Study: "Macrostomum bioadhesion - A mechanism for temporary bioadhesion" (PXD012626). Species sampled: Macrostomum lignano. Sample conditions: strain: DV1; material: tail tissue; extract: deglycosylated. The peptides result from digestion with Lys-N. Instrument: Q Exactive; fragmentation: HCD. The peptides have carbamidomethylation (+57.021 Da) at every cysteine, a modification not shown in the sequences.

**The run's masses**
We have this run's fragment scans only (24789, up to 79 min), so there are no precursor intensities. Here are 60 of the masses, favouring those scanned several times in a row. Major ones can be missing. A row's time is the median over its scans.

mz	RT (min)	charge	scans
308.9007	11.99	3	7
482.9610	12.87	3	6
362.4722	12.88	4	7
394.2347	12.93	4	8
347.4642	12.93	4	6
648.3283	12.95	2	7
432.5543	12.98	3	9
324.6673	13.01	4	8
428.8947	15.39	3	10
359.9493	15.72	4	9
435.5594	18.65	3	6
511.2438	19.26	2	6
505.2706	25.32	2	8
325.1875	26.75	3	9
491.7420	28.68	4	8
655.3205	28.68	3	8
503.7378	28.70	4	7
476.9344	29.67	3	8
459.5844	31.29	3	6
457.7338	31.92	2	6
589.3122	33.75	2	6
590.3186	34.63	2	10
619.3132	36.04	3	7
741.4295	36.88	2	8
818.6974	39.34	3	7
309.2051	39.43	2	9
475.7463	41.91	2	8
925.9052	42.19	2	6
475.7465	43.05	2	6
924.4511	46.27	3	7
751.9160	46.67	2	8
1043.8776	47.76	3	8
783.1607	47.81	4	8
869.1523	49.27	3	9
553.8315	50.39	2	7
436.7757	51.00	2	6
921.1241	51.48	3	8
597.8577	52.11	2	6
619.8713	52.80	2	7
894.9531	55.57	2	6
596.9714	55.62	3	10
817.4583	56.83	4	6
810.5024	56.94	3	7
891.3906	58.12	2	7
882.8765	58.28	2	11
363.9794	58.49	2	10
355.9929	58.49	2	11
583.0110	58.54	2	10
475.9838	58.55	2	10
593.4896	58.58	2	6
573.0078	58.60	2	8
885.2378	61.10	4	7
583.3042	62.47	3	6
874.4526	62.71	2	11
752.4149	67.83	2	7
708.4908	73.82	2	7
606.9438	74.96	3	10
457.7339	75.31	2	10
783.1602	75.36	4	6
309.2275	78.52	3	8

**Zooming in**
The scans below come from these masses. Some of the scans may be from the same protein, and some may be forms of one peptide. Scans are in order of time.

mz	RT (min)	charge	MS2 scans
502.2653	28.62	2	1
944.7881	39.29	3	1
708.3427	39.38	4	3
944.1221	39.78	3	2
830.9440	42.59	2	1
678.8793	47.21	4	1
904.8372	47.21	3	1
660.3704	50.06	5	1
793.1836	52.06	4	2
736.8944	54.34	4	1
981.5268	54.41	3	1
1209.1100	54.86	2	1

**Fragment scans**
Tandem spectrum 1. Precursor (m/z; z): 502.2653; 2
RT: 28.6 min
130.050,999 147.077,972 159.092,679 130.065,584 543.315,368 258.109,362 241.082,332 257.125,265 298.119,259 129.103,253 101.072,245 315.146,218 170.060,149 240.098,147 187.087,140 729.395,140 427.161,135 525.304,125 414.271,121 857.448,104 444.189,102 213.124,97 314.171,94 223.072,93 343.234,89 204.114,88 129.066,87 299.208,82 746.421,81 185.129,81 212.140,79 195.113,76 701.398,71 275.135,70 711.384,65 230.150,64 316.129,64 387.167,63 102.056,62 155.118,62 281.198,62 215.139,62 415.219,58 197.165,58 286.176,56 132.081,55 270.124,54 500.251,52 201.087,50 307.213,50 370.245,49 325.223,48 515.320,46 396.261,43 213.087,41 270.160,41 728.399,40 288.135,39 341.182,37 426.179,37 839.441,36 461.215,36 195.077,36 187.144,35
Marked peaks:
y1 +Q: 147.077
y2 +Q: 275.135
y3 +W: 461.215
b2 +KT: 230.150
b3 +L: 343.234
b4 +A: 414.271
b5 +E: 543.315
b6 +W: 729.395
b7 +Q: 857.448
y1-H2O: 129.066
y1-NH3: 130.050
y2-H2O: 257.125
y2-NH3: 258.109
y3-NH3: 444.189
b2-H2O: 212.140
b2-NH3: 213.124
b3-H2O: 325.223
b4-H2O: 396.261
b5-H2O: 525.304
b6-H2O: 711.384
b7-H2O: 839.441
a5: 515.320
a6: 701.398
internal LA: 185.129
internal TL-CO: 187.144
internal AE: 201.087
internal TL: 215.139
internal TLA: 286.176
internal EW-CO: 288.135
internal EW-H2O: 298.119
internal LAE: 314.171
internal WQ: 315.146
internal EW: 316.129
internal AEW: 387.167
internal TLAE: 415.219
internal LAEW: 500.251
immonium Q: 101.072
immonium E: 102.056
immonium W: 159.092
First choice: KTLAEWQQ (secure, 99%)
From: Paramyosin (A0A1I8JI03)

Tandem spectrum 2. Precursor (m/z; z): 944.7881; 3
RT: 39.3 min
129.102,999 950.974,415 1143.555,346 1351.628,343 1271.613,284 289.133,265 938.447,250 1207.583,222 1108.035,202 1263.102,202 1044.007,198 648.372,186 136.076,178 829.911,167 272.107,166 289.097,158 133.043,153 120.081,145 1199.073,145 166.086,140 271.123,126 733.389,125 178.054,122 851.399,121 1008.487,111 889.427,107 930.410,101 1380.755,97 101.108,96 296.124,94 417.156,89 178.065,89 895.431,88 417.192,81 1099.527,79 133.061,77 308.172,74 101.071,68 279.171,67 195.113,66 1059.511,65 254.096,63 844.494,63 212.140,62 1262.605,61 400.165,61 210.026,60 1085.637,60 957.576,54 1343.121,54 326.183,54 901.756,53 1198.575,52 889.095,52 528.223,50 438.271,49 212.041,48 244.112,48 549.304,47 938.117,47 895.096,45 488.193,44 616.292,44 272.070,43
Marked peaks:
y1 +F: 166.086
y2 +I: 279.171
y9: 1059.511
y14²⁺: 829.911
y16²⁺ +LE: 950.974
y17²⁺ +D: 1008.487
y18²⁺ +A: 1044.007
y19²⁺ +Q: 1108.035
y20²⁺ +A: 1143.555
y21²⁺ +Q: 1207.583
y22²⁺ +Q: 1271.613
y23²⁺ +C: 1351.628
b2 +KC: 289.133
b3 +Q: 417.192
b5 +QA: 616.292
b8 +QAD: 930.410
y19-NH3²⁺: 1099.527
y21-H2O²⁺: 1198.575
y21-NH3²⁺: 1199.073
y22-H2O²⁺: 1262.605
y22-NH3²⁺: 1263.102
y23-NH3²⁺: 1343.121
b2-H2O: 271.123
b2-NH3: 272.107
b3-NH3: 400.165
b4-NH3: 528.223
a1: 101.108
p-H2O³⁺: 938.117
p-NH3³⁺: 938.447
internal CQ: 289.097
internal CQQ: 417.156
internal CQQA: 488.193
immonium Q: 101.071
immonium F: 120.081
immonium C(cam): 133.043
immonium Y: 136.076
First choice: KCQQAQADLESVQRESRGYSTEIF isolated at M+2 (secure, 99%)
From: Paramyosin (A0A1I8JI03)

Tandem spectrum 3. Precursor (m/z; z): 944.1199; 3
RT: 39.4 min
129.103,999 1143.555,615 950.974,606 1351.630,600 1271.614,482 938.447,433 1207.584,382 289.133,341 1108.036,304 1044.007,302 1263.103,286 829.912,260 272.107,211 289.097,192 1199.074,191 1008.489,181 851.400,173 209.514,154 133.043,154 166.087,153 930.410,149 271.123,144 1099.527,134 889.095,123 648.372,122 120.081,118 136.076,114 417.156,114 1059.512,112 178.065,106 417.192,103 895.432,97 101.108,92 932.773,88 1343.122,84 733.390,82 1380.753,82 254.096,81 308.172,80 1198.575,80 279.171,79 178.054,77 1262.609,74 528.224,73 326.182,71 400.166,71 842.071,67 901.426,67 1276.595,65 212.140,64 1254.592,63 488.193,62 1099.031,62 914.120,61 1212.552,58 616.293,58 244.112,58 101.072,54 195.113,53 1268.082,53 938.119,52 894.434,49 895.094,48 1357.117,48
Marked peaks:
y1 +F: 166.087
y2 +I: 279.171
y9: 1059.512
y14²⁺: 829.912
y15²⁺ +E: 894.434
y16²⁺ +L: 950.974
y17²⁺ +D: 1008.489
y18²⁺ +A: 1044.007
y19²⁺ +Q: 1108.036
y20²⁺ +A: 1143.555
y21²⁺ +Q: 1207.584
y22²⁺ +Q: 1271.614
y23²⁺ +C: 1351.630
y23³⁺: 901.426
b2 +KC: 289.133
b3 +Q: 417.192
b5 +QA: 616.293
b8 +QAD: 930.410
b22²⁺: 1276.595
y19-H2O²⁺: 1099.031
y19-NH3²⁺: 1099.527
y21-H2O²⁺: 1198.575
y21-NH3²⁺: 1199.074
y22-H2O²⁺: 1262.609
y22-NH3²⁺: 1263.103
y23-NH3²⁺: 1343.122
b2-H2O: 271.123
b2-NH3: 272.107
b3-NH3: 400.166
b4-NH3: 528.224
b22-NH3²⁺: 1268.082
a1: 101.108
p-H2O³⁺: 938.119
p-NH3³⁺: 938.447
internal CQ: 289.097
internal CQQ: 417.156
internal CQQA: 488.193
immonium Q: 101.072
immonium F: 120.081
immonium C(cam): 133.043
immonium Y: 136.076
First choice: KCQQAQADLESVQRESRGYSTEIF (secure, 99%)
From: Paramyosin (A0A1I8JI03)

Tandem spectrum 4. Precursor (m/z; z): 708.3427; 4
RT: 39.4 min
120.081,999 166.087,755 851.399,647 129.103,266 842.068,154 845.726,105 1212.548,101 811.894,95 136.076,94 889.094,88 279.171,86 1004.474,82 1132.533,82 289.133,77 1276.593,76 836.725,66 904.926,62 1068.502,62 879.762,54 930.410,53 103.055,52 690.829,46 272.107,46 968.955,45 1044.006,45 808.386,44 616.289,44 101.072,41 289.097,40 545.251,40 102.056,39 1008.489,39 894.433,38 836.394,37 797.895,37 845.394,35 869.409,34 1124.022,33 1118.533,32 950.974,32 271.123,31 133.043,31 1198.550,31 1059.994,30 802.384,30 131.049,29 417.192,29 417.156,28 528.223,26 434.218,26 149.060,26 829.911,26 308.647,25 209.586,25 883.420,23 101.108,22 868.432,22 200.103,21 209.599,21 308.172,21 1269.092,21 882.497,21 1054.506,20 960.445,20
The same neutral mass as scan 3, at another charge and at about the same time. Recurring here: that scan's b22²⁺, y1, y2, y14²⁺, y15²⁺, y16²⁺, y17²⁺ and y18²⁺.
Marked peaks:
y1 +F: 166.087
y2 +I: 279.171
y14²⁺: 829.911
y15²⁺ +E: 894.433
y16²⁺ +L: 950.974
y17²⁺ +D: 1008.489
y18²⁺ +A: 1044.006
b2 +KC: 289.133
b3 +Q: 417.192
b4 +Q: 545.251
b5 +A: 616.289
b5²⁺: 308.647
b8 +QAD: 930.410
b21³⁺: 808.386
b22²⁺ +E: 1276.593
b22³⁺: 851.399
b23³⁺ +I: 889.094
b2-H2O: 271.123
b2-NH3: 272.107
b4-NH3: 528.223
a1: 101.108
internal QA: 200.103
internal CQ: 289.097
internal CQQ: 417.156
immonium Q: 101.072
immonium E: 102.056
immonium F: 120.081
immonium C(cam): 133.043
immonium Y: 136.076
First choice: KCQQAQADLESVQRESRGYSTEIF (secure, 99%)
From: Paramyosin (A0A1I8JI03)

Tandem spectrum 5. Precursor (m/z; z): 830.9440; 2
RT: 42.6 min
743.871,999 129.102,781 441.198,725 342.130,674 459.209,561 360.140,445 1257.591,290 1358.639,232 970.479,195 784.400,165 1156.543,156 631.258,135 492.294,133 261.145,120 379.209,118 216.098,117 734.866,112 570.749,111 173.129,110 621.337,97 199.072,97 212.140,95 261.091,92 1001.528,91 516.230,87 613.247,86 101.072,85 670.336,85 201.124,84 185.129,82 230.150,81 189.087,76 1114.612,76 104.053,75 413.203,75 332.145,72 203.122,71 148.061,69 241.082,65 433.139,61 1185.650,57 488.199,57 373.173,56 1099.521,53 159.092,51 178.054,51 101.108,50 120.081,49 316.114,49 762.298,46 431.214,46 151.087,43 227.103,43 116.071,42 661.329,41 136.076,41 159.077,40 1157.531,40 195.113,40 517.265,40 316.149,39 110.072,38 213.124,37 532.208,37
Marked peaks:
y1 +E: 148.061
y2 +L: 261.145
b2 +TV: 201.124
b3 +D: 316.149
b9: 1001.528
b10 +L: 1114.612
b11 +A: 1185.650
y4-NH3: 459.209
a2: 173.129
immonium Q: 101.072
First choice: TVDLERSTVLASQLE (favoured, 70%)
From: Paramyosin (A0A1I8JI03), if the peptide is right

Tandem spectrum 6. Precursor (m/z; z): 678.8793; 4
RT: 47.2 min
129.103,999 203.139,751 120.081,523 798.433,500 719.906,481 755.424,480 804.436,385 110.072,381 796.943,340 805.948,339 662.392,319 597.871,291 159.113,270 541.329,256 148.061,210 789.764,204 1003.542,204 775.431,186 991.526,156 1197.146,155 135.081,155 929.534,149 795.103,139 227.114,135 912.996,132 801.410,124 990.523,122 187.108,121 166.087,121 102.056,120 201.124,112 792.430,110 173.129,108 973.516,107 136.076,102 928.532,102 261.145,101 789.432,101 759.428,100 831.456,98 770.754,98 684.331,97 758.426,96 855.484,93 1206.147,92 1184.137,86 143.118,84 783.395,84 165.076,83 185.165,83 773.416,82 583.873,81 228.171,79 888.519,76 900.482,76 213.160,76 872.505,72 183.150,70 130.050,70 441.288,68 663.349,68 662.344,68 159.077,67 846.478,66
Marked peaks:
y2 +LA: 203.139
y7: 775.431
y8 +L: 888.519
y9 +D: 1003.542
b2 +KV: 228.171
b7²⁺: 441.288
b9²⁺ +AE: 541.329
b10²⁺ +L: 597.871
b11²⁺ +E: 662.392
b12²⁺ +D: 719.906
b13²⁺ +A: 755.424
b14²⁺ +T: 805.948
b15²⁺ +V: 855.484
b16²⁺ +D: 912.996
b20³⁺: 770.754
b21²⁺ +T: 1206.147
b21³⁺: 804.436
b14-H2O²⁺: 796.943
b15-H2O²⁺: 846.478
b21-H2O²⁺: 1197.146
internal TV-CO: 173.129
internal VL-CO: 185.165
internal TV: 201.124
internal VL: 213.160
immonium E: 102.056
First choice: KVKQRLQAELEDATVDLERSTVLA (secure, 99%)
From: Paramyosin (A0A1I8JI03)

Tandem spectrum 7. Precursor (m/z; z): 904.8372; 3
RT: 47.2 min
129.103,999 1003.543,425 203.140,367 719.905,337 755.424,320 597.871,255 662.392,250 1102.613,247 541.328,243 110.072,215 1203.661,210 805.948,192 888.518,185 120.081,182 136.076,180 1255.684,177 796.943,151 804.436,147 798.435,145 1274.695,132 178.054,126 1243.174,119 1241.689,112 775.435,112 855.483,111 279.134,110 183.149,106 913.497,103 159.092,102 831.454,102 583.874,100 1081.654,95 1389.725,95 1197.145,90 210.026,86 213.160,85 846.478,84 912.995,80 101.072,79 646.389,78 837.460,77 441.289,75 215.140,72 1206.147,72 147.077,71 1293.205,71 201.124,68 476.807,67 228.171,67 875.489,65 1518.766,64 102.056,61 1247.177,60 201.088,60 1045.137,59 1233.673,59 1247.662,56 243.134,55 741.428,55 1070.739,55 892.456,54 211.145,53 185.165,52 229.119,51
The same neutral mass as scan 6, at another charge and at about the same time. Recurring here: scan 6's b14²⁺, b15²⁺, b16²⁺, b21²⁺, y2, y7, y8 and y9.
Marked peaks:
y2 +LA: 203.140
y6: 646.389
y7 +E: 775.435
y8 +L: 888.518
y9 +D: 1003.543
y10 +V: 1102.613
y11 +T: 1203.661
y12 +A: 1274.695
y13 +D: 1389.725
y14 +E: 1518.766
y22²⁺: 1243.174
b2 +KV: 228.171
b7²⁺: 441.289
b8²⁺ +A: 476.807
b9 +E: 1081.654
b9²⁺: 541.328
b10²⁺ +L: 597.871
b11²⁺ +E: 662.392
b12²⁺ +D: 719.905
b13²⁺ +A: 755.424
b14²⁺ +T: 805.948
b15²⁺ +V: 855.483
b16²⁺ +D: 912.995
b21²⁺: 1206.147
b22²⁺ +V: 1255.684
b2-NH3: 211.145
b14-H2O²⁺: 796.943
b15-H2O²⁺: 846.478
b21-H2O²⁺: 1197.145
b22-NH3²⁺: 1247.177
internal VL-CO: 185.165
internal AE: 201.088
internal TV: 201.124
internal VL: 213.160
internal EL-CO: 215.140
internal DL: 229.119
internal EL: 243.134
immonium Q: 101.072
immonium E: 102.056
b16²⁺ 13C: 913.497
First choice: KVKQRLQAELEDATVDLERSTVLA (secure, 99%)
From: Paramyosin (A0A1I8JI03)

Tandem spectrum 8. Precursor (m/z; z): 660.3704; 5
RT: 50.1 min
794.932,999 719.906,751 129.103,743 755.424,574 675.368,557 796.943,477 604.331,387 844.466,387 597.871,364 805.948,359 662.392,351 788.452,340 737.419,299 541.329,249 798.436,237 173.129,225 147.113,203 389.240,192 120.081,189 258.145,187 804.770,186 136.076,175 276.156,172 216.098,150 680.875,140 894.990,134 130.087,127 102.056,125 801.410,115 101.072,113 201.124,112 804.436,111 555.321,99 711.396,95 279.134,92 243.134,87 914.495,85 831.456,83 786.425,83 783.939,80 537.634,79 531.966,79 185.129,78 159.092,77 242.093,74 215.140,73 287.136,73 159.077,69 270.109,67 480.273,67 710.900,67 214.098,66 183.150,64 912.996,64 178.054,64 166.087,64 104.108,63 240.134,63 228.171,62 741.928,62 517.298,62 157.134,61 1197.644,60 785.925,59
Compared with scan 7, the neutral mass is about 585.33 Da heavier. The peaks in common include that scan's b2, b9²⁺, b10²⁺, b11²⁺, b12²⁺, b13²⁺, b14²⁺ and b16²⁺. Shifted by that mass: that scan's y2 to 788.452 (y7 here).
Marked peaks:
y1 +K: 147.113
y2 +E: 276.156
y3 +L: 389.240
y4 +Q: 517.298
y5 +S: 604.331
y6 +A: 675.368
y7 +L: 788.452
y12²⁺: 680.875
y13²⁺ +L: 737.419
y14²⁺ +D: 794.932
y15²⁺ +V: 844.466
y16²⁺ +T: 894.990
b2 +KV: 228.171
b9²⁺: 541.329
b10²⁺ +L: 597.871
b11²⁺ +E: 662.392
b12²⁺ +D: 719.906
b12³⁺: 480.273
b13²⁺ +A: 755.424
b14²⁺ +T: 805.948
b14³⁺: 537.634
b16²⁺ +VD: 912.996
b21³⁺: 804.436
y1-H2O: 129.103
y1-NH3: 130.087
y2-H2O: 258.145
y14-H2O²⁺: 785.925
y14-NH3²⁺: 786.425
b12-H2O²⁺: 710.900
b12-NH3²⁺: 711.396
b14-H2O²⁺: 796.943
b21-NH3²⁺: 1197.644
internal LA-CO: 157.134
internal AS: 159.077
internal TV-CO: 173.129
internal LA: 185.129
internal TV: 201.124
internal EL-CO: 215.140
internal SQ: 216.098
internal EL: 243.134
internal ASQ: 287.136
immonium Q: 101.072
immonium E: 102.056
b21³⁺ 13C: 804.770
First choice: KVKQRLQAELEDATVDLERSTVLASQLEK (secure, 99%)
From: Paramyosin (A0A1I8JI03)

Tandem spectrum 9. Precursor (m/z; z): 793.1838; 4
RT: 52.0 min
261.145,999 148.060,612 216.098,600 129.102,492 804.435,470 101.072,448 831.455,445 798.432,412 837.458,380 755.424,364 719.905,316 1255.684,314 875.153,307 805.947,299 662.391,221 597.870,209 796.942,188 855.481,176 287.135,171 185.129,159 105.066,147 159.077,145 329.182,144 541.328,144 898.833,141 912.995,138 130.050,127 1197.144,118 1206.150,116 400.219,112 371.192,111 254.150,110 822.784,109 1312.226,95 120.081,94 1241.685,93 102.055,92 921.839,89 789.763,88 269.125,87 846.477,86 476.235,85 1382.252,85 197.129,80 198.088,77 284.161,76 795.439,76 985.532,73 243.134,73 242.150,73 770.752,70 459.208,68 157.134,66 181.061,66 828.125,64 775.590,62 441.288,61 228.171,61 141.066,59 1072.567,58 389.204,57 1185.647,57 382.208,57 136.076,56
Against scan 8, the neutral mass is about 128.11 Da lighter. Shared peaks include that scan's b9²⁺, b10²⁺, b11²⁺, b12²⁺, b13²⁺, b14²⁺, b16²⁺ and b21³⁺.
Marked peaks:
y1 +E: 148.060
y2 +L: 261.145
y3 +Q: 389.204
y4 +S: 476.235
b2 +KV: 228.171
b7²⁺: 441.288
b9²⁺ +AE: 541.328
b10²⁺ +L: 597.870
b11²⁺ +E: 662.391
b12²⁺ +D: 719.905
b13²⁺ +A: 755.424
b14²⁺ +T: 805.947
b15²⁺ +V: 855.481
b16²⁺ +D: 912.995
b20³⁺: 770.752
b21²⁺ +T: 1206.150
b21³⁺: 804.435
b22²⁺ +V: 1255.684
b22³⁺: 837.458
b23²⁺ +L: 1312.226
b23³⁺: 875.153
b24³⁺ +A: 898.833
y1-H2O: 130.050
y2-H2O: 243.134
y3-H2O: 371.192
y4-NH3: 459.208
b14-H2O²⁺: 796.942
b15-H2O²⁺: 846.477
b21-H2O²⁺: 1197.144
b25-H2O²⁺: 1382.252
internal AS-H2O: 141.066
internal LA-CO: 157.134
internal AS: 159.077
internal LA: 185.129
internal SQ-H2O: 198.088
internal SQ: 216.098
internal LQ: 242.150
internal ASQ-H2O: 269.125
internal ASQ: 287.135
internal SQL: 329.182
internal LASQ: 400.219
immonium Q: 101.072
immonium E: 102.055
First choice: KVKQRLQAELEDATVDLERSTVLASQLE (secure, 99%)
From: Paramyosin (A0A1I8JI03)

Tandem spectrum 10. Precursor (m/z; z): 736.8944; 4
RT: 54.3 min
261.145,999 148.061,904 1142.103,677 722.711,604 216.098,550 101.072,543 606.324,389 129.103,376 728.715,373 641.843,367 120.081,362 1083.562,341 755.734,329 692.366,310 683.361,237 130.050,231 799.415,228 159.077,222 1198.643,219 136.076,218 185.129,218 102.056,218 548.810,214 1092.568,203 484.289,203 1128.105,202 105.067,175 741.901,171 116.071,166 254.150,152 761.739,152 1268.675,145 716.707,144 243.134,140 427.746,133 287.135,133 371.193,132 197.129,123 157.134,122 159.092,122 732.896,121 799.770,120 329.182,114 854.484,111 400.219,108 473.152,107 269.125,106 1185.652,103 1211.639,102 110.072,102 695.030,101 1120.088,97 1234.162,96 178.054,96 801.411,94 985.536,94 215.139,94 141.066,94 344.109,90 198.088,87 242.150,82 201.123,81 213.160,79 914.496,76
Marked peaks:
y1 +E: 148.061
y2 +L: 261.145
b7: 854.484
b7²⁺: 427.746
b8²⁺ +L: 484.289
b9²⁺ +E: 548.810
b10 +D: 1211.639
b10²⁺: 606.324
b11²⁺ +A: 641.843
b12²⁺ +T: 692.366
b13²⁺ +V: 741.901
b14²⁺ +D: 799.415
b18³⁺: 695.030
b19²⁺ +T: 1092.568
b19³⁺: 728.715
b20²⁺ +V: 1142.103
b20³⁺: 761.739
b21²⁺ +L: 1198.643
b22²⁺ +A: 1234.162
y1-H2O: 130.050
y2-H2O: 243.134
y3-H2O: 371.193
b12-H2O²⁺: 683.361
b13-H2O²⁺: 732.896
b19-H2O²⁺: 1083.562
b23-H2O²⁺: 1268.675
internal AS-H2O: 141.066
internal LA-CO: 157.134
internal AS: 159.077
internal LA: 185.129
internal SQ-H2O: 198.088
internal TV: 201.123
internal VL: 213.160
internal SQ: 216.098
internal LQ: 242.150
internal ASQ-H2O: 269.125
internal ASQ: 287.135
internal SQL: 329.182
internal LASQ: 400.219
immonium Q: 101.072
immonium E: 102.056
First choice: KQRLQAELEDATVDLERSTVLASQLE isolated at M+2 (secure, 99%)
From: Paramyosin (A0A1I8JI03)

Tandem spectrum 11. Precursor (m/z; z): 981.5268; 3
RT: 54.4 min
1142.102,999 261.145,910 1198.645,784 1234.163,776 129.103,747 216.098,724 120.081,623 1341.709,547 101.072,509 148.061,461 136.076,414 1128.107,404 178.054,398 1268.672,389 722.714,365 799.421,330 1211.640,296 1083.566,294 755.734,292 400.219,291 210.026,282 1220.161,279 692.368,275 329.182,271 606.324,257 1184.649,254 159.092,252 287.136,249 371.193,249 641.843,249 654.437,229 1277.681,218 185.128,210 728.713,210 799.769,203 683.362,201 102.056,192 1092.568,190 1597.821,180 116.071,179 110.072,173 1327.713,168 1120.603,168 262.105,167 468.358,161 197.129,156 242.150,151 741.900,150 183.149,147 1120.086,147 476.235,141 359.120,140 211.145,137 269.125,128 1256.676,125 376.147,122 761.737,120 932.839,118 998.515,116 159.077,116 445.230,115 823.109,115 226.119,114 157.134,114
Compared with scan 9, the neutral mass is about 227.15 Da lighter. Shared peaks include that scan's y1, y2 and y4. Moved by the same mass, divided by the ion's charge: scan 9's b12²⁺ to 606.324 (b10²⁺ here), b13²⁺ to 641.843 (b11²⁺ here), b14²⁺ to 692.368 (b12²⁺ here), b15²⁺ to 741.900 (b13²⁺ here), b16²⁺ to 799.421 (b14²⁺ here).
Marked peaks:
y1 +E: 148.061
y2 +L: 261.145
y4 +SQ: 476.235
b10: 1211.640
b10²⁺: 606.324
b11²⁺ +A: 641.843
b12²⁺ +T: 692.368
b13²⁺ +V: 741.900
b14 +D: 1597.821
b14²⁺: 799.421
b19²⁺: 1092.568
b20²⁺ +V: 1142.102
b21²⁺ +L: 1198.645
b22²⁺ +A: 1234.163
b23²⁺ +S: 1277.681
b24²⁺ +Q: 1341.709
y3-H2O: 371.193
y12-H2O: 1327.713
b12-H2O²⁺: 683.362
b19-H2O²⁺: 1083.566
b23-H2O²⁺: 1268.672
internal LA-CO: 157.134
internal AS: 159.077
internal LA: 185.128
internal SQ: 216.098
internal LQ: 242.150
internal ASQ-H2O: 269.125
internal ASQ: 287.136
internal SQL: 329.182
internal LASQ: 400.219
immonium Q: 101.072
immonium E: 102.056
First choice: KQRLQAELEDATVDLERSTVLASQLE (probable, 90%)
From: Paramyosin (A0A1I8JI03)

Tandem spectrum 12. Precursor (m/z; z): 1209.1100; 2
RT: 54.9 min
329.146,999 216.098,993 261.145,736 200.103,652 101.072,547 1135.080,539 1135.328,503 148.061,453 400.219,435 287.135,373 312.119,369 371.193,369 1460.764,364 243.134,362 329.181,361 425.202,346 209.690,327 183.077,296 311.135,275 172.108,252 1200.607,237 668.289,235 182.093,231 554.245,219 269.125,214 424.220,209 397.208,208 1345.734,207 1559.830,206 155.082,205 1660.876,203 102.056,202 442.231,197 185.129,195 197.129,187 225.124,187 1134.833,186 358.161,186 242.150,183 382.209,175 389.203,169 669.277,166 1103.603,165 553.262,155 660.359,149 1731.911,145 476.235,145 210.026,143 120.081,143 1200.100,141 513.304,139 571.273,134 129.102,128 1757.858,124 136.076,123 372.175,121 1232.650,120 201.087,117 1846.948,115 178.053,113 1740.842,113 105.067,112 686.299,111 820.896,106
Against scan 11, the neutral mass is about 525.35 Da lighter. Shared peaks include that scan's y1, y2 and y4. Moved by the same mass: scan 11's b10 to 686.299 (b6 here).
Marked peaks:
y1 +E: 148.061
y2 +L: 261.145
y3 +Q: 389.203
y4 +S: 476.235
y6 +LA: 660.359
y10: 1103.603
y11 +E: 1232.650
y12 +L: 1345.734
y13 +D: 1460.764
y14 +V: 1559.830
y15 +T: 1660.876
y16 +A: 1731.911
y17 +D: 1846.948
b2 +QA: 200.103
b3 +E: 329.146
b4 +L: 442.231
b5 +E: 571.273
b6 +D: 686.299
b16: 1757.858
y2-H2O: 243.134
y3-H2O: 371.193
y3-NH3: 372.175
b2-H2O: 182.093
b2-NH3: 183.077
b3-H2O: 311.135
b3-NH3: 312.119
b4-H2O: 424.220
b4-NH3: 425.202
b5-H2O: 553.262
b5-NH3: 554.245
b6-H2O: 668.289
b6-NH3: 669.277
b15-H2O²⁺: 820.896
b16-NH3: 1740.842
a1: 101.072
a2: 172.108
p-H2O²⁺: 1200.100
internal LA: 185.129
internal AE: 201.087
internal SQ: 216.098
internal QL: 242.150
internal ASQ-H2O: 269.125
internal ASQ: 287.135
internal SQL: 329.181
internal LED: 358.161
internal LASQ: 400.219
immonium E: 102.056
p-H2O²⁺ 13C: 1200.607
First choice: QAELEDATVDLERSTVLASQLE (secure, 99%)
From: Paramyosin (A0A1I8JI03)

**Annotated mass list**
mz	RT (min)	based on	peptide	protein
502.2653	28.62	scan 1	KTLAEWQQ	Paramyosin (A0A1I8JI03)
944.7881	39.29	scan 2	KCQQAQADLESVQRESRGYSTEIF isolated at M+2	Paramyosin (A0A1I8JI03)
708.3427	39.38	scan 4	KCQQAQADLESVQRESRGYSTEIF	Paramyosin (A0A1I8JI03)
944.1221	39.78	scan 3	KCQQAQADLESVQRESRGYSTEIF	Paramyosin (A0A1I8JI03)
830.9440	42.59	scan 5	TVDLERSTVLASQLE (uncertain)	Paramyosin (A0A1I8JI03), if the peptide is right
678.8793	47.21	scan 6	KVKQRLQAELEDATVDLERSTVLA	Paramyosin (A0A1I8JI03)
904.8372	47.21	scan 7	KVKQRLQAELEDATVDLERSTVLA	Paramyosin (A0A1I8JI03)
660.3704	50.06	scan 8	KVKQRLQAELEDATVDLERSTVLASQLEK	Paramyosin (A0A1I8JI03)
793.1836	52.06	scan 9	KVKQRLQAELEDATVDLERSTVLASQLE	Paramyosin (A0A1I8JI03)
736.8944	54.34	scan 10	KQRLQAELEDATVDLERSTVLASQLE isolated at M+2	Paramyosin (A0A1I8JI03)
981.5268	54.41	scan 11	KQRLQAELEDATVDLERSTVLASQLE	Paramyosin (A0A1I8JI03)
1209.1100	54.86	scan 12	QAELEDATVDLERSTVLASQLE	Paramyosin (A0A1I8JI03)

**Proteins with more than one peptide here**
- Scans 1, 2, 3, 4, 6, 7, 8, 9, 10, 11 and 12: 7 peptides of Paramyosin (A0A1I8JI03). These scans cover residues 1442-1470 and 1477-1508 of its 1988 residues. Scan 5 may belong here too.